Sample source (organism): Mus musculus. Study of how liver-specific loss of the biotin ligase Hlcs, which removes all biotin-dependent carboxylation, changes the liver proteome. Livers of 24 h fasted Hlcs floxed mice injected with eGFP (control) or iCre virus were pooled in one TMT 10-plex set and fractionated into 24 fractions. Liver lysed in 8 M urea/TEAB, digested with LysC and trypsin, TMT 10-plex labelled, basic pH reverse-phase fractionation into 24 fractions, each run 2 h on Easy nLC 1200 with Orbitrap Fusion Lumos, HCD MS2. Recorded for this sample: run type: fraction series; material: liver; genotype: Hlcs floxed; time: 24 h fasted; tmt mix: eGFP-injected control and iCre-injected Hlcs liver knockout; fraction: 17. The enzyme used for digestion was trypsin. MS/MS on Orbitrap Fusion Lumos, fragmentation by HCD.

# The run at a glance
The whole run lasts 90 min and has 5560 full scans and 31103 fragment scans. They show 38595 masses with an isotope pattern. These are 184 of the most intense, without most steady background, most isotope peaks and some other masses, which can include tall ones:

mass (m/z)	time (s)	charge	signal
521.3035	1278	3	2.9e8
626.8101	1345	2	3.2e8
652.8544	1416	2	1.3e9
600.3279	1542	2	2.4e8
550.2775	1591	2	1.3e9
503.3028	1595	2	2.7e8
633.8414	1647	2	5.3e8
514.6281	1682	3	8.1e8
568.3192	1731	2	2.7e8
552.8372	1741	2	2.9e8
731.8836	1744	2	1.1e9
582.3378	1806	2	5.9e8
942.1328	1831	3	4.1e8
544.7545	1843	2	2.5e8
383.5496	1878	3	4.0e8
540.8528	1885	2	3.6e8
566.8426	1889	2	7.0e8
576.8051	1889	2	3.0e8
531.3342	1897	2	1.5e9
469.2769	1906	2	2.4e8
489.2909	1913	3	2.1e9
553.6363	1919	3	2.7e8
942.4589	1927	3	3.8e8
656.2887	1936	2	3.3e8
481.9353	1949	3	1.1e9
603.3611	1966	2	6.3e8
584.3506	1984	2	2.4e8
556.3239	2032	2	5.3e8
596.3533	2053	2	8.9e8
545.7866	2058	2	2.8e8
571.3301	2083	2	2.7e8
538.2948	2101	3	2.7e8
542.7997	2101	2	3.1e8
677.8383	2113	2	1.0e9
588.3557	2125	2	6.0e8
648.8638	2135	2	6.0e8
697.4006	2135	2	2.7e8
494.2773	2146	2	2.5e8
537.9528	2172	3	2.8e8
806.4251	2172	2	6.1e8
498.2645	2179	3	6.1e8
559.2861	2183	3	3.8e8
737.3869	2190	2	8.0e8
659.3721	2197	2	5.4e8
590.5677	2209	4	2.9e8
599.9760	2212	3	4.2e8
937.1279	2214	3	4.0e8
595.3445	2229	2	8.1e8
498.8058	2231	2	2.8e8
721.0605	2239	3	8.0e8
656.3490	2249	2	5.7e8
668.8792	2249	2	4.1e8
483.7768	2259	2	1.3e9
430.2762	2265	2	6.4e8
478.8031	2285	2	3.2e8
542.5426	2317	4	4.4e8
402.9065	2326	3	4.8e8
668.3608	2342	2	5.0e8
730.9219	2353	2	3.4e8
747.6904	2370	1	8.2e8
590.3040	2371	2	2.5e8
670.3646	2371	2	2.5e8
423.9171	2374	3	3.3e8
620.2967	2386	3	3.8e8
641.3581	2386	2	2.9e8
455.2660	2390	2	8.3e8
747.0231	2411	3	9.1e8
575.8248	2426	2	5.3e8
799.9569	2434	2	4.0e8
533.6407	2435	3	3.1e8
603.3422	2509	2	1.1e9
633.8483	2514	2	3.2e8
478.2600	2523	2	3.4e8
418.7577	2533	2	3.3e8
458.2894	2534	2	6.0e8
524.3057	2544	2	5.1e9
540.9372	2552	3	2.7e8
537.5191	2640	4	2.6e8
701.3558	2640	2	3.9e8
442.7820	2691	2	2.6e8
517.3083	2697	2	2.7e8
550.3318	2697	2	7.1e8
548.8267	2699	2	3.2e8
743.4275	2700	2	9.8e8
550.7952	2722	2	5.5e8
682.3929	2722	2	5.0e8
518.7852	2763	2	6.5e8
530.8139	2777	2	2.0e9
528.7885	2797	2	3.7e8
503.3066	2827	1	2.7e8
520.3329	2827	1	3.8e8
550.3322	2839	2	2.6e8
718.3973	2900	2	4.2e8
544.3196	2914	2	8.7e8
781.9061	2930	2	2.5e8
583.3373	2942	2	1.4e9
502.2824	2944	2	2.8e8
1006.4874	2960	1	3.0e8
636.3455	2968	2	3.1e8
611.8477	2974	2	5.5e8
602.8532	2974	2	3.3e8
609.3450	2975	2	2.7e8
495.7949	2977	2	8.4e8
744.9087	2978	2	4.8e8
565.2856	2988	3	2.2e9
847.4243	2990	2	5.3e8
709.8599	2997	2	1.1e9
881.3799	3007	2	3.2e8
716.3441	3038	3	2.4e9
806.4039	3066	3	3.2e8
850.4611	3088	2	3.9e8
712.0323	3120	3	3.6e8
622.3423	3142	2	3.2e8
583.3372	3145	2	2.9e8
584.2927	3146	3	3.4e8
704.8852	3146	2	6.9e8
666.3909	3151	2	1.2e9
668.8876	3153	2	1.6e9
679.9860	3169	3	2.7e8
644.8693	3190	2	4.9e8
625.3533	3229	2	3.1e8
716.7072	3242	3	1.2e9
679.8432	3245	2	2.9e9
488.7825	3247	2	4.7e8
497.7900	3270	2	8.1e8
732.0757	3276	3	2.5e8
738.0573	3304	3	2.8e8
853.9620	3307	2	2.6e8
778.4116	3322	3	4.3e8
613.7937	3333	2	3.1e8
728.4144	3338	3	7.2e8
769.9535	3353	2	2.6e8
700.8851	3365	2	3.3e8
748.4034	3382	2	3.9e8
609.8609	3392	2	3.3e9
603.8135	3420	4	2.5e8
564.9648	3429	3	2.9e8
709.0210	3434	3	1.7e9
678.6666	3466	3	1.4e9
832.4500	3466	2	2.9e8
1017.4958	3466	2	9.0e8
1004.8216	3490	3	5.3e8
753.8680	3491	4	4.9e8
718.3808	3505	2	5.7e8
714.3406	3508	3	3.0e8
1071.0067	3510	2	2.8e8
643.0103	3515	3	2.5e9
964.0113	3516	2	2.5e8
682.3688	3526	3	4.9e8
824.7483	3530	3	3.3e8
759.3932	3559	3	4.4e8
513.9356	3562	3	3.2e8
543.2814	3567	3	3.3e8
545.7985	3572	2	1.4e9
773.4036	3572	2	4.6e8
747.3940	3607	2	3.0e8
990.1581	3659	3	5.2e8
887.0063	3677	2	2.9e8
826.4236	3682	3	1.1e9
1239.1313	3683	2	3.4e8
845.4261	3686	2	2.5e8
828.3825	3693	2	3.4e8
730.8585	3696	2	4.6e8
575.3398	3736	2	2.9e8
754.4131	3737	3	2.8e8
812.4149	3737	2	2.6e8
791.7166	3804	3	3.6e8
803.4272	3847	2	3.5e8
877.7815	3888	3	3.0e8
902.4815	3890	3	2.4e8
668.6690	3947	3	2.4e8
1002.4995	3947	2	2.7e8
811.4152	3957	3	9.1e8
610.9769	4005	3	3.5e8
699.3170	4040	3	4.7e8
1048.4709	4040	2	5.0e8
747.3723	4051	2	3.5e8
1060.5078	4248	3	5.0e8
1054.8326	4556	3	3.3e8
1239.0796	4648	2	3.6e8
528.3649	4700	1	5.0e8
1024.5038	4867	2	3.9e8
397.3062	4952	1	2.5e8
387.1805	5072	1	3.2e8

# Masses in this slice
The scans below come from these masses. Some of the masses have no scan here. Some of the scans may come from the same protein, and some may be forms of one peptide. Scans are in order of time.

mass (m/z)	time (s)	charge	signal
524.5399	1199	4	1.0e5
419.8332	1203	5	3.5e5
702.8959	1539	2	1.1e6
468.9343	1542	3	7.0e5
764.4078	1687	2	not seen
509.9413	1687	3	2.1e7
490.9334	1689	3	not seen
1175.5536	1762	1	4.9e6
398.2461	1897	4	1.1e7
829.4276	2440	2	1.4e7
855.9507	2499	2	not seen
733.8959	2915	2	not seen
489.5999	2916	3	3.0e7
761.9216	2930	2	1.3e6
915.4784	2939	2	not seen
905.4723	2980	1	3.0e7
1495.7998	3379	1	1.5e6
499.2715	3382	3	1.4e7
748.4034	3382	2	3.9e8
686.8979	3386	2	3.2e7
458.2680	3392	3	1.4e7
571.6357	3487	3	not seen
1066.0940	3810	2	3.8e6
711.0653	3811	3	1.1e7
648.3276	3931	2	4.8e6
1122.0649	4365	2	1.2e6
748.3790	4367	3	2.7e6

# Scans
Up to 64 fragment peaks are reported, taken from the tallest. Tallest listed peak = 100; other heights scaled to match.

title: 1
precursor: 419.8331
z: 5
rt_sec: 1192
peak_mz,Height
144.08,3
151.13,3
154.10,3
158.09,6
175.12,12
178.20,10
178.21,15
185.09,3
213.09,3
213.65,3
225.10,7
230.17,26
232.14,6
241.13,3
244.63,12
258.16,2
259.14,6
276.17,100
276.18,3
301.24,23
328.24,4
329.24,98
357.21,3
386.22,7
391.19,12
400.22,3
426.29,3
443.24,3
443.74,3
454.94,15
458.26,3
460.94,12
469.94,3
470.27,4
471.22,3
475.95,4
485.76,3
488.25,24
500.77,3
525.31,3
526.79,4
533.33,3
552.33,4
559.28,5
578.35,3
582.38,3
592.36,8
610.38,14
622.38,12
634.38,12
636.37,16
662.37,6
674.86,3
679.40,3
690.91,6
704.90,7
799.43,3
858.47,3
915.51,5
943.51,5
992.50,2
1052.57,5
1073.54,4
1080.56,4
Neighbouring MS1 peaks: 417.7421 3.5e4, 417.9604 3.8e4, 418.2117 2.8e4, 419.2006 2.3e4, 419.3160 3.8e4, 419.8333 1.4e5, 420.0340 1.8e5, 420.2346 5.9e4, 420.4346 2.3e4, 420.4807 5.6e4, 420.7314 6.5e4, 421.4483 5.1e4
What it could be:
  [TMT6plex]-VPPSHTVRPAHQAPDTR | 0.99
Source protein: Abscission/NoCut checkpoint regulator (Zfyve19, Q9DAZ9)
Explained peaks: 175.12 y1, 276.17 y2, 391.19 y3, 488.25 y4, 244.63 y4++, 559.28 y5, 992.50 y9, 674.86 y12++, 329.24 b1, 426.29 b2, 610.38 b4, 552.33 b8++, 636.37 b10++, 704.90 b11++, 470.27 b11+++, 158.09 y1-NH3, 258.16 y2-H2O, 259.14 y2-NH3, 471.22 y4-NH3, 592.36 b4-H2O, 301.24 a1, 582.38 a4, 185.09 internal PS, 213.09 internal PD, 225.10 internal SH, 230.17 cleaved tag

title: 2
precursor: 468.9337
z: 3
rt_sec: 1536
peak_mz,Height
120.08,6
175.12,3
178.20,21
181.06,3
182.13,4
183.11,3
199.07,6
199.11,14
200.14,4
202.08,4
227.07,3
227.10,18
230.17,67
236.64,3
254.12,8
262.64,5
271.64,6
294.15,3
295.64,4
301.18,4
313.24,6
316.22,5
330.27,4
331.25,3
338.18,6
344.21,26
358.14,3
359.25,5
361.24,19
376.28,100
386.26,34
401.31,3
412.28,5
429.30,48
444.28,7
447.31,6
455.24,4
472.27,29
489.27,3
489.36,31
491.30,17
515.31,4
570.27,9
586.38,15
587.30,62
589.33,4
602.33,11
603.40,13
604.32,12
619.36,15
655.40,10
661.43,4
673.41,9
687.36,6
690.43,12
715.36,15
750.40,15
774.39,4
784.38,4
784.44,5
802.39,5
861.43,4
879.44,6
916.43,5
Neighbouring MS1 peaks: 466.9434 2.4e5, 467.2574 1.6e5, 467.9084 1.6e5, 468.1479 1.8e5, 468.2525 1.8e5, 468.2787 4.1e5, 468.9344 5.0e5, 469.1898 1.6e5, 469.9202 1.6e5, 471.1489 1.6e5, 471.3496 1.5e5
What it could be:
  [TMT6plex]-NQDQSNLK[TMT6plex] | 0.99
Source protein: Phosphopentomutase (Pgm2, Q7TSV4)
Explained peaks: 376.28 y1, 489.36 y2, 603.40 y3, 690.43 y4, 344.21 b1, 472.27 b2, 587.30 b3, 715.36 b4, 802.39 b5, 916.43 b6, 359.25 y1-NH3, 586.38 y3-NH3, 673.41 y4-NH3, 455.24 b2-NH3, 570.27 b3-NH3, 784.38 b5-H2O, 316.22 a1, 444.28 a2, 687.36 a4, 774.39 a5, 202.08 internal SN, 230.17 cleaved tag

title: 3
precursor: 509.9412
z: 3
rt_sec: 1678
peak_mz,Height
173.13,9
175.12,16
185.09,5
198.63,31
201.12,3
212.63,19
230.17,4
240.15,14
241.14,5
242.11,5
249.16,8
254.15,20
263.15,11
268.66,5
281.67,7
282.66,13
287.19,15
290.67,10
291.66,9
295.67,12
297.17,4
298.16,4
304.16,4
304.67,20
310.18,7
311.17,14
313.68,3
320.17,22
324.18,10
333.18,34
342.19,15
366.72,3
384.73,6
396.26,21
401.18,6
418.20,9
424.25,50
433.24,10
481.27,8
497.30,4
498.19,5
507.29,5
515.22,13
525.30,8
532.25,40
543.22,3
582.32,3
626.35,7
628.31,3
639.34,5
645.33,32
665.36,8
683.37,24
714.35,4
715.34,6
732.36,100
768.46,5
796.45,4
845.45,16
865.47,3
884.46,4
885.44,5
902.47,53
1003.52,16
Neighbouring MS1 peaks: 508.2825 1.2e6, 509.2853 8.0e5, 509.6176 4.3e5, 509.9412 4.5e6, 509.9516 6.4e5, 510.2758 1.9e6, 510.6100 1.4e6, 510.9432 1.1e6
What it could be:
  [TMT6plex]-GHTTGLSLNNER | 0.99
Source protein: Microsomal triglyceride transfer protein large subunit (Mttp, O08601)
Explained peaks: 175.12 y1, 304.16 y2, 418.20 y3, 532.25 y4, 645.33 y5, 732.36 y6, 845.45 y7, 902.47 y8, 1003.52 y9, 287.19 b1, 424.25 b2, 212.63 b2++, 525.30 b3, 263.15 b3++, 626.35 b4, 313.68 b4++, 683.37 b5, 342.19 b5++, 796.45 b6, 401.18 y3-NH3, 515.22 y4-NH3, 628.31 y5-NH3, 714.35 y6-H2O, 715.34 y6-NH3, 884.46 y8-H2O, 885.44 y8-NH3, 507.29 b3-H2O, 254.15 b3-H2O++, 304.67 b4-H2O++, 665.36 b5-H2O, 333.18 b5-H2O++, 865.47 b7-H2O, 433.24 b7-H2O++, 396.26 a2, 497.30 a3, 768.46 a6, 173.13 internal LS-CO, 201.12 internal LS, 230.17 cleaved tag

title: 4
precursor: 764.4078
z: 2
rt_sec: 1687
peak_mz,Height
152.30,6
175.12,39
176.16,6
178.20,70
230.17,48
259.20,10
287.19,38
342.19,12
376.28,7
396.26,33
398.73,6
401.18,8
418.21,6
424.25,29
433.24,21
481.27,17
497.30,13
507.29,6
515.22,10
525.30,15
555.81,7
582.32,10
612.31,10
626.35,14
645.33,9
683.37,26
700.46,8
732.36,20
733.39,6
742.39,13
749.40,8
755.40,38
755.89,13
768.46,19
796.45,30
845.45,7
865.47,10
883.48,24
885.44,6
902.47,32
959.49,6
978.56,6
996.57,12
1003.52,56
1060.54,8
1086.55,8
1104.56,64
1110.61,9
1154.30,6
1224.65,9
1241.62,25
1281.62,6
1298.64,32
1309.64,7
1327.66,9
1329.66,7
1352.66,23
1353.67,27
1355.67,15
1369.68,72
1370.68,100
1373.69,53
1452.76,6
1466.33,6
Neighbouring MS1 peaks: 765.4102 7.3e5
Same neutral mass as scan 3, at another charge and at about the same time. Recurring here: scan 3's b6, y1, y3, y5, y6, y7, y8 and y9.
What it could be:
  [TMT6plex]-GHTTGLSLNNER | 0.99
Source protein: Microsomal triglyceride transfer protein large subunit (Mttp, O08601)
Explained peaks: 175.12 y1, 418.21 y3, 645.33 y5, 732.36 y6, 845.45 y7, 902.47 y8, 1003.52 y9, 1104.56 y10, 1241.62 y11, 287.19 b1, 424.25 b2, 525.30 b3, 626.35 b4, 683.37 b5, 796.45 b6, 398.73 b6++, 883.48 b7, 996.57 b8, 1110.61 b9, 555.81 b9++, 1224.65 b10, 401.18 y3-NH3, 515.22 y4-NH3, 885.44 y8-NH3, 1086.55 y10-H2O, 612.31 y11-H2O++, 507.29 b3-H2O, 865.47 b7-H2O, 433.24 b7-H2O++, 978.56 b8-H2O, 259.20 a1, 396.26 a2, 497.30 a3, 768.46 a6, 755.40 precursor-H2O++, 755.89 precursor-NH3++, 230.17 cleaved tag

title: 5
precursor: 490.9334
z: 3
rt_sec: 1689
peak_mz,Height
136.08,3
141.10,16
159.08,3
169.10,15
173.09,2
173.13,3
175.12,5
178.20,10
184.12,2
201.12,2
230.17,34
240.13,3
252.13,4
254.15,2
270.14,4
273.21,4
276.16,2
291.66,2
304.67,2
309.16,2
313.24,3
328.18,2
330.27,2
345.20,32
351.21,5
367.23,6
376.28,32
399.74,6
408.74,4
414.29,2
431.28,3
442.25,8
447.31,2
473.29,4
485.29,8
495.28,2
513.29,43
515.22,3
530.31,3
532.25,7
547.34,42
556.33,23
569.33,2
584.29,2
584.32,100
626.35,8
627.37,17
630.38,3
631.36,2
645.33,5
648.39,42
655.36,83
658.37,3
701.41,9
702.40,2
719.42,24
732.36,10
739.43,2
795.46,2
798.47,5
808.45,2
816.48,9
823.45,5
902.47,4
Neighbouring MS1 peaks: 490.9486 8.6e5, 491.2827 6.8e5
Relative to scan 4, this peptide measures about 57.02 Da lighter. The peaks in common include scan 4's y1, y5, y6 and y8. Shifted by that mass: that scan's b2 to 367.23 (b1 here), b4 to 569.33 (b3 here), b5 to 626.35 (b4 here), b6 to 739.43 (b5 here).
What it could be:
  [TMT6plex]-HTTGLSLNNER | 0.99
Source protein: Microsomal triglyceride transfer protein large subunit (Mttp, O08601)
Explained peaks: 175.12 y1, 532.25 y4, 645.33 y5, 732.36 y6, 902.47 y8, 367.23 b1, 184.12 b1++, 569.33 b3, 626.35 b4, 739.43 b5, 584.32 b9++, 515.22 y4-NH3, 276.16 b3-H2O++, 304.67 b4-H2O++, 808.45 b6-H2O, 230.17 cleaved tag

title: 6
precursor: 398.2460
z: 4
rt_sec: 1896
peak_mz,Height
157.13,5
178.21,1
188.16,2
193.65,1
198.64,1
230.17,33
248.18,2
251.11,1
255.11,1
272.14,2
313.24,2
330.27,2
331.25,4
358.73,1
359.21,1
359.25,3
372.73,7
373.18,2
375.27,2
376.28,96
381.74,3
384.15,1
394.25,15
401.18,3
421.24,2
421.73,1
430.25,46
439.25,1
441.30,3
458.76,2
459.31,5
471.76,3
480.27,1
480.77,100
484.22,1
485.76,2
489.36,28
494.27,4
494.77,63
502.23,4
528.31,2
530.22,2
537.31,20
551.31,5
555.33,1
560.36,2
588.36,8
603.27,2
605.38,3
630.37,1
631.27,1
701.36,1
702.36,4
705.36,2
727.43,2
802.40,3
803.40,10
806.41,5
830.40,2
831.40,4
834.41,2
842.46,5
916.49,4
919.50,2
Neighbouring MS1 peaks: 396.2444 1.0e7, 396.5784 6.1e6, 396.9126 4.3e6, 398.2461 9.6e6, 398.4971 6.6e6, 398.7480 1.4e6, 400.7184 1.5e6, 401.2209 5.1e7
What it could be:
  [TMT6plex]-KTERDELLK[TMT6plex] | 0.85
  K[TMT6plex]TERDELLK[TMT6plex] | 0.10
These differ only in where the modification sits.
Source protein: Programmed cell death 6-interacting protein (Pdcd6ip, Q9WU78)
Explained peaks for the first candidate: 376.28 y1, 489.36 y2, 459.31 b2, 588.36 b3, 372.73 b4++, 430.25 b5++, 494.77 b6++, 551.31 b7++, 359.25 y1-NH3, 441.30 b2-H2O, 727.43 b4-NH3, 842.46 b5-NH3, 421.24 b5-H2O++, 421.73 b5-NH3++, 485.76 b6-H2O++, 330.27 a1, 560.36 a3, 272.14 internal RD, 401.18 internal ERD, 502.23 internal TERD, 530.22 internal ERDE, 230.17 cleaved tag

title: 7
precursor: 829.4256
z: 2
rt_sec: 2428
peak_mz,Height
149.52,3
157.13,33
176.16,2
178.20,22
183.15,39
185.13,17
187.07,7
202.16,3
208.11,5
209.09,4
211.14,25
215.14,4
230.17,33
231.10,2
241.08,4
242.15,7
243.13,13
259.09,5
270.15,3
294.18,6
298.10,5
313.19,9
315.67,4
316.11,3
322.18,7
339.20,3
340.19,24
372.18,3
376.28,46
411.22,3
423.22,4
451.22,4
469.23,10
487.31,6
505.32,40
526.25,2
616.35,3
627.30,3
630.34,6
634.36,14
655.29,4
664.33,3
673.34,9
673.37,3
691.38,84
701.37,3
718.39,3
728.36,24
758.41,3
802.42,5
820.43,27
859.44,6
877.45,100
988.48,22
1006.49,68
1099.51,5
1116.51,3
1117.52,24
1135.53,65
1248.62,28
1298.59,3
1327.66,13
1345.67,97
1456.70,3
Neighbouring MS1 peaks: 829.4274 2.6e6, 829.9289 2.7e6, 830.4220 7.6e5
What it could be:
  ALQPLEEGEGEEK[TMT6plex] | 0.99
Source protein: Major vault protein (Mvp, Q9EQK5)
Explained peaks: 376.28 y1, 505.32 y2, 634.36 y3, 691.38 y4, 820.43 y5, 877.45 y6, 1006.49 y7, 1135.53 y8, 1248.62 y9, 1345.67 y10, 673.34 y10++, 185.13 b2, 313.19 b3, 487.31 y2-H2O, 616.35 y3-H2O, 673.37 y4-H2O, 802.42 y5-H2O, 859.44 y6-H2O, 988.48 y7-H2O, 1117.52 y8-H2O, 1327.66 y10-H2O, 664.33 y10-H2O++, 1456.70 y11-NH3, 728.36 y11-H2O++, 157.13 a2, 183.15 internal PL-CO, 187.07 internal EG, 211.14 internal PL, 215.14 internal LE-CO, 231.10 internal EE-CO, 241.08 internal EE-H2O, 242.15 internal LQ, 243.13 internal LE, 259.09 internal EE, 298.10 internal EEG-H2O, 316.11 internal EEG, 322.18 internal PLE-H2O, 339.20 internal LQP, 340.19 internal PLE, 372.18 internal LEE, 469.23 internal PLEE, 526.25 internal PLEEG, 655.29 internal PLEEGE, 230.17 cleaved tag

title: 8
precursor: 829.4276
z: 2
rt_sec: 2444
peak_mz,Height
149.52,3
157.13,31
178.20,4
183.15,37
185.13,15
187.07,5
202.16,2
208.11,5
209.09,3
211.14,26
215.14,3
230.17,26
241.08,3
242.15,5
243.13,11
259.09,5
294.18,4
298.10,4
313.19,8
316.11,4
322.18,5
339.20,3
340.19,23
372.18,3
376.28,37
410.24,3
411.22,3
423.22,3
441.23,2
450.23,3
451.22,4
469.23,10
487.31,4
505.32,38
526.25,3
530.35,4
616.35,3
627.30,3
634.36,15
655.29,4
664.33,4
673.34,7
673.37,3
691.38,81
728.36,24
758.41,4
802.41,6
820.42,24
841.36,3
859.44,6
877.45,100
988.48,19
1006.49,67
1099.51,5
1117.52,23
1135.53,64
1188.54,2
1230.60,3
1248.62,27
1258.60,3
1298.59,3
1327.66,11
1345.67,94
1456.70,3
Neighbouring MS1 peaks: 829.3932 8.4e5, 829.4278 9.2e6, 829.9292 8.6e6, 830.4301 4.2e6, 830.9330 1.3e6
The same precursor as scan 7 and at about the same time. Recurring here: scan 7's y4, y5, y6, y7, y8, y9, y10 and y10++.
What it could be:
  ALQPLEEGEGEEK[TMT6plex] | 0.99
Source protein: Major vault protein (Mvp, Q9EQK5)
Explained peaks: 376.28 y1, 505.32 y2, 634.36 y3, 691.38 y4, 820.42 y5, 877.45 y6, 1006.49 y7, 1135.53 y8, 1248.62 y9, 1345.67 y10, 673.34 y10++, 185.13 b2, 313.19 b3, 410.24 b4, 487.31 y2-H2O, 616.35 y3-H2O, 673.37 y4-H2O, 802.41 y5-H2O, 859.44 y6-H2O, 988.48 y7-H2O, 1117.52 y8-H2O, 1230.60 y9-H2O, 1327.66 y10-H2O, 664.33 y10-H2O++, 1456.70 y11-NH3, 728.36 y11-H2O++, 157.13 a2, 183.15 internal PL-CO, 187.07 internal EG, 211.14 internal PL, 215.14 internal LE-CO, 241.08 internal EE-H2O, 242.15 internal LQ, 243.13 internal LE, 259.09 internal EE, 298.10 internal EEG-H2O, 316.11 internal EEG, 322.18 internal PLE-H2O, 339.20 internal LQP, 340.19 internal PLE, 372.18 internal LEE, 469.23 internal PLEE, 526.25 internal PLEEG, 655.29 internal PLEEGE, 230.17 cleaved tag

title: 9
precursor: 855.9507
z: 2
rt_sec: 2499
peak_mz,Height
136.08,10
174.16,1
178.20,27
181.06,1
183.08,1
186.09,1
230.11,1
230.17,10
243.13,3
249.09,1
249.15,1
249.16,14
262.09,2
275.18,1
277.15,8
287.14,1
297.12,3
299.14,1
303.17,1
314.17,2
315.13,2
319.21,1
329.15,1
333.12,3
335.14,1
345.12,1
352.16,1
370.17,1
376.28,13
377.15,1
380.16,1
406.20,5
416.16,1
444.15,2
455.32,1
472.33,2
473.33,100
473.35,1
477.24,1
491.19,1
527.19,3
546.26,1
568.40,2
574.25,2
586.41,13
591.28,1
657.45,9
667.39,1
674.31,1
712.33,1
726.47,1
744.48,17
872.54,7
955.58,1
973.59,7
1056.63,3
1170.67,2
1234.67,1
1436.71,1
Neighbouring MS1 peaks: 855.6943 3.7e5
What it could be:
  YLEANM[Oxidation]TQSALPK[TMT6plex] | 0.99
Source protein: Obg-like ATPase 1 (Ola1, Q9CZ30)
Explained peaks: 376.28 y1, 473.33 y2, 586.41 y3, 657.45 y4, 744.48 y5, 872.54 y6, 973.59 y7, 1234.67 y9, 277.15 b2, 406.20 b3, 477.24 b4, 591.28 b5, 455.32 y2-H2O, 568.40 y3-H2O, 726.47 y5-H2O, 955.58 y7-H2O, 1056.63 y8-CH4SO, 1170.67 y9-CH4SO, 574.25 b5-NH3, 674.31 b6-CH4SO, 249.16 a2, 186.09 internal AN, 230.11 internal TQ, 243.13 internal LE, 249.09 internal M[Oxidation]T, 262.09 internal NM[Oxidation], 287.14 internal QSA, 297.12 internal EAN-H2O, 314.17 internal LEA, 315.13 internal EAN, 333.12 internal ANM[Oxidation], 377.15 internal M[Oxidation]TQ, 491.19 internal NM[Oxidation]TQ, 136.08 imm. Y, 230.17 cleaved tag

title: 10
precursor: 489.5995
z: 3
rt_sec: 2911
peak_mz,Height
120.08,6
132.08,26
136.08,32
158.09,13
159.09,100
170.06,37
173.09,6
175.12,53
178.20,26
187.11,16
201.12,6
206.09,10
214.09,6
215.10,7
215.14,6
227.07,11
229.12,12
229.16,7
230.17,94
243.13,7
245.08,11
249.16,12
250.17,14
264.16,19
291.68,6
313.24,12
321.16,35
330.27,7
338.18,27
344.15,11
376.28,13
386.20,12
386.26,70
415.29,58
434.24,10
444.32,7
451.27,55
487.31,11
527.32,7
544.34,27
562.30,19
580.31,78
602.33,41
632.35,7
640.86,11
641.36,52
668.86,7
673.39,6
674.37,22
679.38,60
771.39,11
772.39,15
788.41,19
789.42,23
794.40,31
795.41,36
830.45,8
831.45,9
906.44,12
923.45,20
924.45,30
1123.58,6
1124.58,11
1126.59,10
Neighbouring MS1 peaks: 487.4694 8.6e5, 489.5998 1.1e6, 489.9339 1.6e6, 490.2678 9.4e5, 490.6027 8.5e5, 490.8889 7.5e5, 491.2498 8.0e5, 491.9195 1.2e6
What it could be:
  WK[TMT6plex]EDVELYR | 0.99
Source protein: Apolipoprotein A-I (Apoa1, Q00623)
Explained peaks: 175.12 y1, 338.18 y2, 451.27 y3, 580.31 y4, 679.38 y5, 794.40 y6, 923.45 y7, 640.86 y8++, 544.34 b2, 673.39 b3, 788.41 b4, 158.09 y1-NH3, 321.16 y2-NH3, 434.24 y3-NH3, 562.30 y4-H2O, 527.32 b2-NH3, 264.16 b2-NH3++, 771.39 b4-NH3, 386.20 b4-NH3++, 187.11 internal DV-CO, 201.12 internal VE-CO, 215.10 internal DV, 215.14 internal EL-CO, 227.07 internal ED-H2O, 229.12 internal VE, 243.13 internal EL, 245.08 internal ED, 344.15 internal EDV, 487.31 internal K[TMT6plex]E, 602.33 internal K[TMT6plex]ED, 136.08 imm. Y, 159.09 imm. W, 230.17 cleaved tag

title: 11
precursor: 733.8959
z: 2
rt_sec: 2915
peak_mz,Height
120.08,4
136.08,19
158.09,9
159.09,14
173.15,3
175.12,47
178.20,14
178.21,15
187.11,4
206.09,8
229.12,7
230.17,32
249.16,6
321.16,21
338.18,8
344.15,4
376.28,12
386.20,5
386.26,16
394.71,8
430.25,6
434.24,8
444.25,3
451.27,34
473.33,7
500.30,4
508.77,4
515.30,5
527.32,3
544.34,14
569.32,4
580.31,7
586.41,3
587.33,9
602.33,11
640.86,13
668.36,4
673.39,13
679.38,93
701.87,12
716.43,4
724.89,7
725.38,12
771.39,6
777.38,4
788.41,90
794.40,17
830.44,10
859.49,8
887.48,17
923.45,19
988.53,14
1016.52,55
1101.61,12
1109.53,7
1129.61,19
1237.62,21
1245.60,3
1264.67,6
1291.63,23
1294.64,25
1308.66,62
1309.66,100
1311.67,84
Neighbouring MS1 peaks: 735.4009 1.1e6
Same neutral mass as scan 10, at another charge and at about the same time. Recurring here: scan 10's y1, y2, y3, y4, y5, y6, y7 and y8++.
What it could be:
  WK[TMT6plex]EDVELYR | 0.99
Source protein: Apolipoprotein A-I (Apoa1, Q00623)
Explained peaks: 175.12 y1, 338.18 y2, 451.27 y3, 580.31 y4, 679.38 y5, 794.40 y6, 923.45 y7, 640.86 y8++, 544.34 b2, 673.39 b3, 788.41 b4, 394.71 b4++, 887.48 b5, 444.25 b5++, 1016.52 b6, 508.77 b6++, 1129.61 b7, 158.09 y1-NH3, 321.16 y2-NH3, 434.24 y3-NH3, 777.38 y6-NH3, 527.32 b2-NH3, 771.39 b4-NH3, 386.20 b4-NH3++, 859.49 a5, 988.53 a6, 1101.61 a7, 724.89 precursor-H2O++, 725.38 precursor-NH3++, 229.12 internal VE, 344.15 internal EDV, 602.33 internal K[TMT6plex]ED, 136.08 imm. Y, 159.09 imm. W, 230.17 cleaved tag

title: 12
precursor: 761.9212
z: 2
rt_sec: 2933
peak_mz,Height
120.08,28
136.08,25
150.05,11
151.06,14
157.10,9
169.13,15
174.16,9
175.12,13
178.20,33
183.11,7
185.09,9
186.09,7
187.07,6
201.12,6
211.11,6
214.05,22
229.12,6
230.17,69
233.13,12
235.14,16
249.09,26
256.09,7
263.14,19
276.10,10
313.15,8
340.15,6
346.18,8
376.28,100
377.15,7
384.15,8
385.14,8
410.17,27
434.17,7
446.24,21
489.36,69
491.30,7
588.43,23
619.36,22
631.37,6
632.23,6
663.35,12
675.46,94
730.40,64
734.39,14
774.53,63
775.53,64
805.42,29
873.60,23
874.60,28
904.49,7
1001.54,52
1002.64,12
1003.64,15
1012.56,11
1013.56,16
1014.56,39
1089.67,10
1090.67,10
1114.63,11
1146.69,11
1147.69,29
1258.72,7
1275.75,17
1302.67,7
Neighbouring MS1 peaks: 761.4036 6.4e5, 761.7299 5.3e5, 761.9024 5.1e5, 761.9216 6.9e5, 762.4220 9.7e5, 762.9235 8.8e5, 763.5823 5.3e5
What it could be:
  TM[Oxidation]QGSEVVSVLK[TMT6plex] | 0.99
Source protein: Programmed cell death 6-interacting protein (Pdcd6ip, Q9WU78)
Explained peaks: 376.28 y1, 489.36 y2, 588.43 y3, 675.46 y4, 774.53 y5, 873.60 y6, 1002.64 y7, 1089.67 y8, 1146.69 y9, 249.09 b2, 377.15 b3, 434.17 b4, 185.09 b2-CH4SO, 313.15 b3-CH4SO, 632.23 b6-H2O, 230.17 cleaved tag, 1003.64 y7 isotope, 1090.67 y8 isotope

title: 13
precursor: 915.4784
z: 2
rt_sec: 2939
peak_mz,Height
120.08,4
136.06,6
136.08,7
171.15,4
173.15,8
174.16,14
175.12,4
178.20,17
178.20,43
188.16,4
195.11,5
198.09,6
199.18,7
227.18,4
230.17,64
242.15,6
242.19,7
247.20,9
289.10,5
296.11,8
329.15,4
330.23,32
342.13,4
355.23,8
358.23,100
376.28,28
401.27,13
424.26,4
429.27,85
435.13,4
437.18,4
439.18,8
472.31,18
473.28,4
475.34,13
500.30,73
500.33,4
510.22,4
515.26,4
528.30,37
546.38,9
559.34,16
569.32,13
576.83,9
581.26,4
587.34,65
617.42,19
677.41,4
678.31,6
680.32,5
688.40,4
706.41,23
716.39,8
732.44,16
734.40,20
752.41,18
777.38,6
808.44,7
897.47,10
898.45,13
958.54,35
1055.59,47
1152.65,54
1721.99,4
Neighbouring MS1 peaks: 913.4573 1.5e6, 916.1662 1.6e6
What it could be:
  LLQC[Carbamidomethyl]YPPPEDAAVK[TMT6plex] | 0.90
Source protein: AP-2 complex subunit alpha-1 (Ap2a1, P17426)
Explained peaks: 376.28 y1, 475.34 y2, 546.38 y3, 617.42 y4, 732.44 y5, 958.54 y7, 1055.59 y8, 528.30 y8++, 1152.65 y9, 576.83 y9++, 227.18 b2, 355.23 b3, 515.26 b4, 199.18 a2, 242.15 internal AAV, 342.13 internal PED, 439.18 internal PPED, 510.22 internal PPEDA, 581.26 internal PPEDAA, 136.08 imm. Y, 230.17 cleaved tag

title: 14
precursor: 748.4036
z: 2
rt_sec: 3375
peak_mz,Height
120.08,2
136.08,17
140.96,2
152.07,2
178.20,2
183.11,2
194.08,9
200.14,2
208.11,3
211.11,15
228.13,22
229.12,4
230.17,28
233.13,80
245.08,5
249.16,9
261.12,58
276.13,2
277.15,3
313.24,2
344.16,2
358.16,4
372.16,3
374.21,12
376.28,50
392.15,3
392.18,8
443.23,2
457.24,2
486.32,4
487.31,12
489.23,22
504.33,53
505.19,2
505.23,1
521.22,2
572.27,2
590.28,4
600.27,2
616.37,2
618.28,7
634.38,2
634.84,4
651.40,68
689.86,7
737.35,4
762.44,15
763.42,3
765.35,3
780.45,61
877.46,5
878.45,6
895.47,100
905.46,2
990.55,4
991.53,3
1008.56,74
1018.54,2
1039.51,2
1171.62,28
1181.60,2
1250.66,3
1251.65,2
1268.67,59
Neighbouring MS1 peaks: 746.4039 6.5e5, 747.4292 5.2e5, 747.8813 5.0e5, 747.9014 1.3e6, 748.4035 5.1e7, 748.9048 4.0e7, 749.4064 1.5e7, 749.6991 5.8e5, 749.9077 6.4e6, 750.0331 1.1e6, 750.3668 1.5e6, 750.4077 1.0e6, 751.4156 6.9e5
What it could be:
  VQPYLDEFQK[TMT6plex] | 0.99
Source protein: Apolipoprotein A-I (Apoa1, Q00623)
Explained peaks: 376.28 y1, 504.33 y2, 651.40 y3, 780.45 y4, 895.47 y5, 1008.56 y6, 1171.62 y7, 1268.67 y8, 634.84 y8++, 228.13 b2, 486.32 y2-H2O, 487.31 y2-NH3, 634.38 y3-NH3, 762.44 y4-H2O, 763.42 y4-NH3, 877.46 y5-H2O, 878.45 y5-NH3, 990.55 y6-H2O, 991.53 y6-NH3, 1250.66 y8-H2O, 1251.65 y8-NH3, 689.86 y9-H2O++, 211.11 b2-NH3, 200.14 a2, 229.12 internal LD, 233.13 internal PY-CO, 245.08 internal DE, 249.16 internal YL-CO, 261.12 internal PY, 276.13 internal FQ, 277.15 internal YL, 358.16 internal LDE, 374.21 internal PYL, 392.15 internal DEF, 392.18 internal YLD, 489.23 internal PYLD, 505.23 internal LDEF, 521.22 internal YLDE, 618.28 internal PYLDE, 765.35 internal PYLDEF, 120.08 imm. F, 136.08 imm. Y, 230.17 cleaved tag

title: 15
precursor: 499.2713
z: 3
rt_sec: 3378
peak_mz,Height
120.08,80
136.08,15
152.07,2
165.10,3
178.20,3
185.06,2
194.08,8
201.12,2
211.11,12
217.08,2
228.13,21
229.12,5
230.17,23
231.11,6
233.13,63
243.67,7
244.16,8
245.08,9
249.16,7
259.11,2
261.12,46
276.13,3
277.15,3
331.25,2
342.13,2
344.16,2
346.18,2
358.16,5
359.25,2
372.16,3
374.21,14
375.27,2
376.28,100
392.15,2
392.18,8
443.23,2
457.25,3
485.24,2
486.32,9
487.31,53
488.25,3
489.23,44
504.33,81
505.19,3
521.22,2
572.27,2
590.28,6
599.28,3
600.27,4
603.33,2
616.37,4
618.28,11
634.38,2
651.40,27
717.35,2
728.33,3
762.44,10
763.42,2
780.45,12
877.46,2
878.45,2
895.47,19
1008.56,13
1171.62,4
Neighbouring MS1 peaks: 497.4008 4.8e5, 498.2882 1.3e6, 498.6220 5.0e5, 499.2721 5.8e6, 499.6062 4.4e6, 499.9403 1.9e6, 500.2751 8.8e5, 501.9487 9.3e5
The same neutral mass as scan 14, at another charge and at about the same time. Shared peaks include scan 14's b2, y1, y2, y3, y4, y5, y6 and y7.
What it could be:
  VQPYLDEFQK[TMT6plex] | 0.99
Source protein: Apolipoprotein A-I (Apoa1, Q00623)
Explained peaks: 376.28 y1, 504.33 y2, 651.40 y3, 780.45 y4, 895.47 y5, 1008.56 y6, 1171.62 y7, 228.13 b2, 488.25 b4, 359.25 y1-NH3, 486.32 y2-H2O, 487.31 y2-NH3, 244.16 y2-NH3++, 634.38 y3-NH3, 762.44 y4-H2O, 763.42 y4-NH3, 877.46 y5-H2O, 878.45 y5-NH3, 211.11 b2-NH3, 201.12 internal LD-CO, 217.08 internal DE-CO, 229.12 internal LD, 233.13 internal PY-CO, 245.08 internal DE, 249.16 internal YL-CO, 261.12 internal PY, 276.13 internal FQ, 277.15 internal YL, 358.16 internal LDE, 374.21 internal PYL, 392.15 internal DEF, 392.18 internal YLD, 489.23 internal PYLD, 521.22 internal YLDE, 618.28 internal PYLDE, 120.08 imm. F, 136.08 imm. Y, 230.17 cleaved tag

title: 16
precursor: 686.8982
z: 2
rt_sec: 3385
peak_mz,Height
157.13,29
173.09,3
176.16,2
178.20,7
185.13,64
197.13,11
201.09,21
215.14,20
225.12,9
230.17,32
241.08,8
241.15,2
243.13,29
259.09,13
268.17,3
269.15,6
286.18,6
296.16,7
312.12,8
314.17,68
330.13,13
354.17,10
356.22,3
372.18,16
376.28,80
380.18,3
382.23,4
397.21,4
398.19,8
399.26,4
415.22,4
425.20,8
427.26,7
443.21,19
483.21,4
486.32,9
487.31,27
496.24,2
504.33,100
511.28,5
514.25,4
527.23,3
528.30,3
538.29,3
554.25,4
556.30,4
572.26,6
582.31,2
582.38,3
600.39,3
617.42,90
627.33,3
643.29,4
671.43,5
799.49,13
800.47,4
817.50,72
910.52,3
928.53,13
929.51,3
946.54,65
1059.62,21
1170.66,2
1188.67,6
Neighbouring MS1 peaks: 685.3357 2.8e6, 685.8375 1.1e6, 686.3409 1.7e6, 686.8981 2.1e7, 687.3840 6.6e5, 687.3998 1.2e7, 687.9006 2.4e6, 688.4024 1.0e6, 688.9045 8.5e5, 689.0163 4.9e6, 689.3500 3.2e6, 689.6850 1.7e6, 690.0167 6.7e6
What it could be:
  LAELEEALQK[TMT6plex] | 0.99
Source protein: Keratin, type II cytoskeletal 5 (KRT5, P13647, Homo sapiens) (or a close relative), a common contaminant
Explained peaks: 376.28 y1, 504.33 y2, 617.42 y3, 817.50 y5, 946.54 y6, 1059.62 y7, 1188.67 y8, 185.13 b2, 314.17 b3, 427.26 b4, 556.30 b5, 486.32 y2-H2O, 487.31 y2-NH3, 600.39 y3-NH3, 671.43 y4-NH3, 799.49 y5-H2O, 800.47 y5-NH3, 928.53 y6-H2O, 929.51 y6-NH3, 1170.66 y8-H2O, 296.16 b3-H2O, 538.29 b5-H2O, 157.13 a2, 286.18 a3, 399.26 a4, 528.30 a5, 173.09 internal AE-CO, 201.09 internal AE, 215.14 internal EL-CO, 225.12 internal EL-H2O, 241.08 internal EE-H2O, 243.13 internal EL, 259.09 internal EE, 312.12 internal EEA-H2O, 330.13 internal EEA, 354.17 internal ELE-H2O, 372.18 internal ELE, 443.21 internal AELE, 230.17 cleaved tag

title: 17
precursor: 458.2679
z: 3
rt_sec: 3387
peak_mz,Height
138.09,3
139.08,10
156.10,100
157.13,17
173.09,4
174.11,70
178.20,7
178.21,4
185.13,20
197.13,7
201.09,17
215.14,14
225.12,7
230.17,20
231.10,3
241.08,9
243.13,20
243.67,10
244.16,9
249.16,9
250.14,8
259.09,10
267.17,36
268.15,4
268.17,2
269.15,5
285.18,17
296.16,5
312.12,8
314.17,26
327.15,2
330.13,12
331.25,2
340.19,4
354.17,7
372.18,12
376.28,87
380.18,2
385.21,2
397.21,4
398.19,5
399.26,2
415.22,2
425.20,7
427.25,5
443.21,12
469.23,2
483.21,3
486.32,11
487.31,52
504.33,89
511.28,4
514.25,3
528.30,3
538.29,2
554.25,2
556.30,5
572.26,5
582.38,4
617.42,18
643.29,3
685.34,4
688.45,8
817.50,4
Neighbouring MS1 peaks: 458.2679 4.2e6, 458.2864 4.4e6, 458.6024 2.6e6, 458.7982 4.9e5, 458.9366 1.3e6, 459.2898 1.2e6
The same neutral mass as scan 16, in a different charge state and at about the same time. Shared peaks include that scan's b2, b3, b4, b5, y1, y2, y3 and y5.
What it could be:
  LAELEEALQK[TMT6plex] | 0.99
Source protein: Keratin, type II cytoskeletal 5 (KRT5, P13647, Homo sapiens) (or a close relative), a common contaminant
Explained peaks: 376.28 y1, 504.33 y2, 617.42 y3, 688.45 y4, 817.50 y5, 185.13 b2, 314.17 b3, 427.25 b4, 556.30 b5, 685.34 b6, 486.32 y2-H2O, 487.31 y2-NH3, 244.16 y2-NH3++, 296.16 b3-H2O, 538.29 b5-H2O, 157.13 a2, 399.26 a4, 528.30 a5, 173.09 internal AE-CO, 201.09 internal AE, 215.14 internal EL-CO, 225.12 internal EL-H2O, 231.10 internal EE-CO, 241.08 internal EE-H2O, 243.13 internal EL, 259.09 internal EE, 312.12 internal EEA-H2O, 330.13 internal EEA, 354.17 internal ELE-H2O, 372.18 internal ELE, 443.21 internal AELE, 230.17 cleaved tag

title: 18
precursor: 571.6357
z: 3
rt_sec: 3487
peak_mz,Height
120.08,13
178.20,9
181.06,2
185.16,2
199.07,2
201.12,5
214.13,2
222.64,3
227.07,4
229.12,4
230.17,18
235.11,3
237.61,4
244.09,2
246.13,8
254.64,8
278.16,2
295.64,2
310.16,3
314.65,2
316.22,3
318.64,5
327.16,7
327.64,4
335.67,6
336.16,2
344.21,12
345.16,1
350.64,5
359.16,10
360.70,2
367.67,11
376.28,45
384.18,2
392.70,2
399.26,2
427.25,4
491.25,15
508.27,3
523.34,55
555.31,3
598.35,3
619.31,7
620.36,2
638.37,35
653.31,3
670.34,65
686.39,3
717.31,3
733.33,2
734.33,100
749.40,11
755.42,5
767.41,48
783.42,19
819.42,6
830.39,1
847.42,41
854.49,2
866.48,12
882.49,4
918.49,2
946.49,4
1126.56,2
What it could be:
  [TMT6plex]-NM[Oxidation]QDLVEDFK[TMT6plex] | 0.99
Source protein: Keratin, type II cytoskeletal 5 (KRT5, P13647, Homo sapiens) (or a close relative), a common contaminant
Explained peaks: 376.28 y1, 523.34 y2, 638.37 y3, 767.41 y4, 866.48 y5, 344.21 b1, 491.25 b2, 619.31 b3, 734.33 b4, 847.42 b5, 946.49 b6, 620.36 y3-H2O, 749.40 y4-H2O, 427.25 b2-CH4SO, 555.31 b3-CH4SO, 670.34 b4-CH4SO, 717.31 b4-NH3, 783.42 b5-CH4SO, 830.39 b5-NH3, 882.49 b6-CH4SO, 1126.56 b8-CH4SO, 316.22 a1, 819.42 a5, 918.49 a6, 201.12 internal DL-CO, 229.12 internal DL, 244.09 internal QD, 120.08 imm. F, 230.17 cleaved tag

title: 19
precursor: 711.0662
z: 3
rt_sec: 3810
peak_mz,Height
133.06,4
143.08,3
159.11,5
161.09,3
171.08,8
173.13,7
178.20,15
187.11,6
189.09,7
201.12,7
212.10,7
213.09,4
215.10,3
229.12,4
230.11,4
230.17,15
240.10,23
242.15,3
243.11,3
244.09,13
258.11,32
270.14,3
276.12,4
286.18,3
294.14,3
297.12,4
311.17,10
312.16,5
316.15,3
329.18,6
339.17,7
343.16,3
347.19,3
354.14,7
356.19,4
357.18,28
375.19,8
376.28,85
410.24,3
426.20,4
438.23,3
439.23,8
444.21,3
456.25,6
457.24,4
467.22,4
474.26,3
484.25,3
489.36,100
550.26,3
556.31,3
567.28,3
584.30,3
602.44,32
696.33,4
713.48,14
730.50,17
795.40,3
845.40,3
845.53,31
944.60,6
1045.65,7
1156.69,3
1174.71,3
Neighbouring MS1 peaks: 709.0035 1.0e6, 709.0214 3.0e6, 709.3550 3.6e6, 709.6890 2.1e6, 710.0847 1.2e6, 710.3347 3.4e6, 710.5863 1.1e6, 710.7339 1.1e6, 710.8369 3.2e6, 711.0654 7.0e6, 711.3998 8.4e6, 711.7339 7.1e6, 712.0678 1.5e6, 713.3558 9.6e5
What it could be:
  STSVVEQGGIQTVDQLIK[TMT6plex] | 0.99
Source protein: Programmed cell death 6-interacting protein (Pdcd6ip, Q9WU78)
Explained peaks: 376.28 y1, 489.36 y2, 602.44 y3, 730.50 y4, 845.53 y5, 944.60 y6, 1045.65 y7, 189.09 b2, 276.12 b3, 375.19 b4, 474.26 b5, 845.40 b9, 713.48 y4-NH3, 1156.69 y8-NH3, 171.08 b2-H2O, 258.11 b3-H2O, 357.18 b4-H2O, 456.25 b5-H2O, 161.09 a2, 347.19 a4, 159.11 internal SV-CO, 173.13 internal TV-CO, 187.11 internal SV, 201.12 internal TV, 212.10 internal QT-H2O, 215.10 internal VD, 229.12 internal VE, 230.11 internal QT, 242.15 internal IQ, 243.11 internal QGG, 244.09 internal DQ, 286.18 internal SVV, 311.17 internal QTV-H2O, 316.15 internal TVD, 329.18 internal QTV, 343.16 internal VDQ, 356.19 internal QGGI, 444.21 internal QTVD, 230.17 cleaved tag

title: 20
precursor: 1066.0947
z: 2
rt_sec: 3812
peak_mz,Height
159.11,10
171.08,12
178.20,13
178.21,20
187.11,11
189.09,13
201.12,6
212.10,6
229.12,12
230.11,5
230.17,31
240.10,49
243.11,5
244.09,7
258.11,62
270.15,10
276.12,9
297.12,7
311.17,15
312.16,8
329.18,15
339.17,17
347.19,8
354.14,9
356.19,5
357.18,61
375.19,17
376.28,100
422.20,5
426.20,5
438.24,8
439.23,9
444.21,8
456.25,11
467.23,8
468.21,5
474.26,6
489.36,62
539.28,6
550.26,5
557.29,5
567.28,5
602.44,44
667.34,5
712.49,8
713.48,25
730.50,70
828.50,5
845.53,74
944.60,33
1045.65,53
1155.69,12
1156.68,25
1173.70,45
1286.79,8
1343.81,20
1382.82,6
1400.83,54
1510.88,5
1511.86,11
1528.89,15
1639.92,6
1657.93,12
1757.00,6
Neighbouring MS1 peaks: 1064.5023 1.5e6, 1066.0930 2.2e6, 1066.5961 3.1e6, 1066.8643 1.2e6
The same neutral mass as scan 19, at another charge and at about the same time. The peaks in common include scan 19's b5, y1, y2, y3, y4, y5, y6 and y7.
What it could be:
  STSVVEQGGIQTVDQLIK[TMT6plex] | 0.99
Source protein: Programmed cell death 6-interacting protein (Pdcd6ip, Q9WU78)
Explained peaks: 376.28 y1, 489.36 y2, 602.44 y3, 730.50 y4, 845.53 y5, 944.60 y6, 1045.65 y7, 1173.70 y8, 1286.79 y9, 1343.81 y10, 1400.83 y11, 1528.89 y12, 1657.93 y13, 1757.00 y14, 189.09 b2, 276.12 b3, 375.19 b4, 474.26 b5, 712.49 y4-H2O, 713.48 y4-NH3, 828.50 y5-NH3, 1155.69 y8-H2O, 1156.68 y8-NH3, 1382.82 y11-H2O, 1510.88 y12-H2O, 1511.86 y12-NH3, 1639.92 y13-H2O, 171.08 b2-H2O, 258.11 b3-H2O, 357.18 b4-H2O, 456.25 b5-H2O, 347.19 a4, 159.11 internal SV-CO, 187.11 internal SV, 201.12 internal TV, 212.10 internal QT-H2O, 229.12 internal VE, 230.11 internal QT, 243.11 internal QGG, 244.09 internal DQ, 311.17 internal QTV-H2O, 329.18 internal QTV, 356.19 internal QGGI, 444.21 internal QTVD, 230.17 cleaved tag

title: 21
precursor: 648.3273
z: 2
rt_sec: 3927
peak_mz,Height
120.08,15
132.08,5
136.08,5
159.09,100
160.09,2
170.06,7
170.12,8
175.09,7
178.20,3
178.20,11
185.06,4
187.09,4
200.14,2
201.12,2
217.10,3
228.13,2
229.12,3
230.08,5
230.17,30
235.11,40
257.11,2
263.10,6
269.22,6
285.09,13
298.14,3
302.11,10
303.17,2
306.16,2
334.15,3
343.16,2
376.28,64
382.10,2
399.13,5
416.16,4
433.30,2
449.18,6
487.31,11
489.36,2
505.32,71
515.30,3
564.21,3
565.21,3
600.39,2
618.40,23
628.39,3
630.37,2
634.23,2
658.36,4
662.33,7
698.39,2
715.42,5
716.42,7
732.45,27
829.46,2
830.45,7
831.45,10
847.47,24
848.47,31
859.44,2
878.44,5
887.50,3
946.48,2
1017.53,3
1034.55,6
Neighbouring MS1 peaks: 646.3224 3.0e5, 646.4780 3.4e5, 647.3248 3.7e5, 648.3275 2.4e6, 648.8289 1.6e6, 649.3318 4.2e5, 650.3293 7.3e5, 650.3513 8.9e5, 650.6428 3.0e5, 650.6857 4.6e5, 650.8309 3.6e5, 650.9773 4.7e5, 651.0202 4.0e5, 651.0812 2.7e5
What it could be:
  DFWDNLEK[TMT6plex] | 0.99
Source protein: Apolipoprotein A-I (Apoa1, Q00623)
Explained peaks: 376.28 y1, 505.32 y2, 618.40 y3, 732.45 y4, 847.47 y5, 263.10 b2, 449.18 b3, 564.21 b4, 487.31 y2-H2O, 600.39 y3-H2O, 715.42 y4-NH3, 829.46 y5-H2O, 830.45 y5-NH3, 235.11 a2, 200.14 internal NL-CO, 228.13 internal NL, 230.08 internal DN, 302.11 internal WD, 306.16 internal FW-CO, 334.15 internal FW, 343.16 internal DNL, 416.16 internal WDN, 120.08 imm. F, 159.09 imm. W, 230.17 cleaved tag

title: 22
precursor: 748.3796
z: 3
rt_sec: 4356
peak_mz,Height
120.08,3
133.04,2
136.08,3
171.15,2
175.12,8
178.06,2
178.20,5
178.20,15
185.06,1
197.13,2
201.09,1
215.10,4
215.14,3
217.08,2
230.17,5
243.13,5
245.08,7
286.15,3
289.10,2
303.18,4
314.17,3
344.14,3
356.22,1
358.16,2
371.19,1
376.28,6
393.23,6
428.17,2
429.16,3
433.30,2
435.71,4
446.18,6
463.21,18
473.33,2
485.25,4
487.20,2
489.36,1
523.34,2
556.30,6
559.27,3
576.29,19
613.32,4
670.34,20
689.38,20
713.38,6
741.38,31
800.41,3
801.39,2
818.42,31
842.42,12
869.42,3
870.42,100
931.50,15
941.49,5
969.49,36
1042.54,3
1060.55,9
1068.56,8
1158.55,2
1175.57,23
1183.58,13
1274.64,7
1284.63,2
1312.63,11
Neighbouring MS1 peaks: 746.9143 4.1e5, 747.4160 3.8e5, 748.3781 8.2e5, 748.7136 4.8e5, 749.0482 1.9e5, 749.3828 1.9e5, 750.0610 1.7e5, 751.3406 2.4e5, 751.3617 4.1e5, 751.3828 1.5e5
What it could be:
  [TMT6plex]-YYGGAEVVDEIELLC[Carbamidomethyl]QR | 0.99
Source protein: Serine hydroxymethyltransferase, mitochondrial (Shmt2, Q9CZN7)
Explained peaks: 175.12 y1, 303.18 y2, 463.21 y3, 576.29 y4, 689.38 y5, 818.42 y6, 931.50 y7, 1060.55 y8, 1175.57 y9, 1274.64 y10, 393.23 b1, 556.30 b2, 613.32 b3, 670.34 b4, 741.38 b5, 870.42 b6, 969.49 b7, 1068.56 b8, 1183.58 b9, 1312.63 b10, 286.15 y2-NH3, 446.18 y3-NH3, 559.27 y4-NH3, 800.41 y6-H2O, 801.39 y6-NH3, 1042.54 y8-H2O, 1158.55 y9-NH3, 713.38 a5, 842.42 a6, 941.49 a7, 1284.63 a10, 201.09 internal AE, 215.10 internal VD, 215.14 internal EI-CO, 217.08 internal DE-CO, 243.13 internal EI, 245.08 internal DE, 289.10 internal C[Carbamidomethyl]Q, 314.17 internal VVD, 344.14 internal VDE, 356.22 internal IEL, 358.16 internal DEI, 487.20 internal DEIE, 133.04 imm. C(cam), 136.08 imm. Y, 230.17 cleaved tag

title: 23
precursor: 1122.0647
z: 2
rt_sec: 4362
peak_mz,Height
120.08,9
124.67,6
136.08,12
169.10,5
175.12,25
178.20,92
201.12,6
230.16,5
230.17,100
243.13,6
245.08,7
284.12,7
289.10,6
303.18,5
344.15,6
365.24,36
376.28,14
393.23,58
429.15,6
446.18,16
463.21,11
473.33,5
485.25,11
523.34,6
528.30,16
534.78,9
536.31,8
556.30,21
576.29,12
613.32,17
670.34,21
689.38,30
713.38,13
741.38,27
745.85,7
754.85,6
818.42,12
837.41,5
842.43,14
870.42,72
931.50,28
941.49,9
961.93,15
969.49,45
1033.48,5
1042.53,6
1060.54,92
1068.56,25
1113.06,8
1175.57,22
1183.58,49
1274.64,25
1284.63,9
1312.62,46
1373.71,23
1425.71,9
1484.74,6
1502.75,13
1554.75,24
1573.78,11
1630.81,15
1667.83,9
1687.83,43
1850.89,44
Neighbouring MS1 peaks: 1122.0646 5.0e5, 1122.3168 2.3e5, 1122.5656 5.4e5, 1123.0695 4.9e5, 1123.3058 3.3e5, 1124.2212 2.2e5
Same neutral mass as scan 22, at another charge and at about the same time. The peaks in common include that scan's y3, y4, y5, y6, y7, y8, y9 and y10.
What it could be:
  [TMT6plex]-YYGGAEVVDEIELLC[Carbamidomethyl]QR | 0.99
Source protein: Serine hydroxymethyltransferase, mitochondrial (Shmt2, Q9CZN7)
Explained peaks: 175.12 y1, 303.18 y2, 463.21 y3, 576.29 y4, 689.38 y5, 818.42 y6, 931.50 y7, 1060.54 y8, 1175.57 y9, 1274.64 y10, 1373.71 y11, 1502.75 y12, 1573.78 y13, 1630.81 y14, 1687.83 y15, 1850.89 y16, 393.23 b1, 556.30 b2, 613.32 b3, 670.34 b4, 741.38 b5, 870.42 b6, 969.49 b7, 1068.56 b8, 1183.58 b9, 1312.62 b10, 1425.71 b11, 1554.75 b12, 1667.83 b13, 446.18 y3-NH3, 1042.53 y8-H2O, 1484.74 y12-H2O, 365.24 a1, 528.30 a2, 713.38 a5, 842.43 a6, 941.49 a7, 1284.63 a10, 1113.06 precursor-H2O++, 243.13 internal EI, 245.08 internal DE, 289.10 internal C[Carbamidomethyl]Q, 344.15 internal VDE, 136.08 imm. Y, 230.17 cleaved tag

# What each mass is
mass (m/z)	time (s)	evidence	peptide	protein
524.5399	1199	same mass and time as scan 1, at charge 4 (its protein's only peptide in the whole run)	[TMT6plex]-VPPSHTVRPAHQAPDTR	Zfyve19 (rests on one peptide)
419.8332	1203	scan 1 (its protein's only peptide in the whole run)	[TMT6plex]-VPPSHTVRPAHQAPDTR	Zfyve19 (rests on one peptide)
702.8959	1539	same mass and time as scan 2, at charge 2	[TMT6plex]-NQDQSNLK[TMT6plex]	Pgm2
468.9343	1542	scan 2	[TMT6plex]-NQDQSNLK[TMT6plex]	Pgm2
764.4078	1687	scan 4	[TMT6plex]-GHTTGLSLNNER	Mttp
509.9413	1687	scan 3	[TMT6plex]-GHTTGLSLNNER	Mttp
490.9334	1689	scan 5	[TMT6plex]-HTTGLSLNNER	Mttp
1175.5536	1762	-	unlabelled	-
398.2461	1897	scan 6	[TMT6plex]-KTERDELLK[TMT6plex] (site uncertain)	Pdcd6ip
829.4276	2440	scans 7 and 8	ALQPLEEGEGEEK[TMT6plex]	Mvp
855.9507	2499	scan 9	YLEANM[Oxidation]TQSALPK[TMT6plex]	Ola1
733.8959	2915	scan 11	WK[TMT6plex]EDVELYR	Apoa1
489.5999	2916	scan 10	WK[TMT6plex]EDVELYR	Apoa1
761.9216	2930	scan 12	TM[Oxidation]QGSEVVSVLK[TMT6plex]	Pdcd6ip
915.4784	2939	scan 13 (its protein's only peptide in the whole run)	LLQC[Carbamidomethyl]YPPPEDAAVK[TMT6plex]	Ap2a1 (rests on one peptide)
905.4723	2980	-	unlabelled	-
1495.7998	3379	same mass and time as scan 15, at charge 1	VQPYLDEFQK[TMT6plex]	Apoa1
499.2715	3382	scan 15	VQPYLDEFQK[TMT6plex]	Apoa1
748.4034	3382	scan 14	VQPYLDEFQK[TMT6plex]	Apoa1
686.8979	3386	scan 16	LAELEEALQK[TMT6plex]	KRT5 of Homo sapiens (or a close relative), a contaminant
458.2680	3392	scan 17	LAELEEALQK[TMT6plex]	KRT5 of Homo sapiens (or a close relative), a contaminant
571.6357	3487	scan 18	[TMT6plex]-NM[Oxidation]QDLVEDFK[TMT6plex]	KRT5 of Homo sapiens (or a close relative), a contaminant
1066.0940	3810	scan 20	STSVVEQGGIQTVDQLIK[TMT6plex]	Pdcd6ip
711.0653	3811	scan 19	STSVVEQGGIQTVDQLIK[TMT6plex]	Pdcd6ip
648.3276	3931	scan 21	DFWDNLEK[TMT6plex]	Apoa1
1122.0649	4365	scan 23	[TMT6plex]-YYGGAEVVDEIELLC[Carbamidomethyl]QR	Shmt2
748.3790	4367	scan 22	[TMT6plex]-YYGGAEVVDEIELLC[Carbamidomethyl]QR	Shmt2

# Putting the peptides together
- Scans 3, 4 and 5: 2 peptides of Microsomal triglyceride transfer protein large subunit (Mttp, O08601). These scans cover residues 21-32 of its 894 residues.
- Scans 6, 12, 19 and 20: 3 peptides of Programmed cell death 6-interacting protein (Pdcd6ip, Q9WU78). These scans cover residues 421-438, 542-553 and 699-707 of its 869 residues.
- Scans 10, 11, 14, 15 and 21: 3 peptides of Apolipoprotein A-I (Apoa1, Q00623). These scans cover residues 93-100, 120-129 and 131-139 of its 264 residues.
- Scans 16, 17 and 18: 2 peptides of Keratin, type II cytoskeletal 5 (KRT5, P13647, Homo sapiens), a common contaminant. These scans cover residues 246-255 and 432-441 of its 590 residues.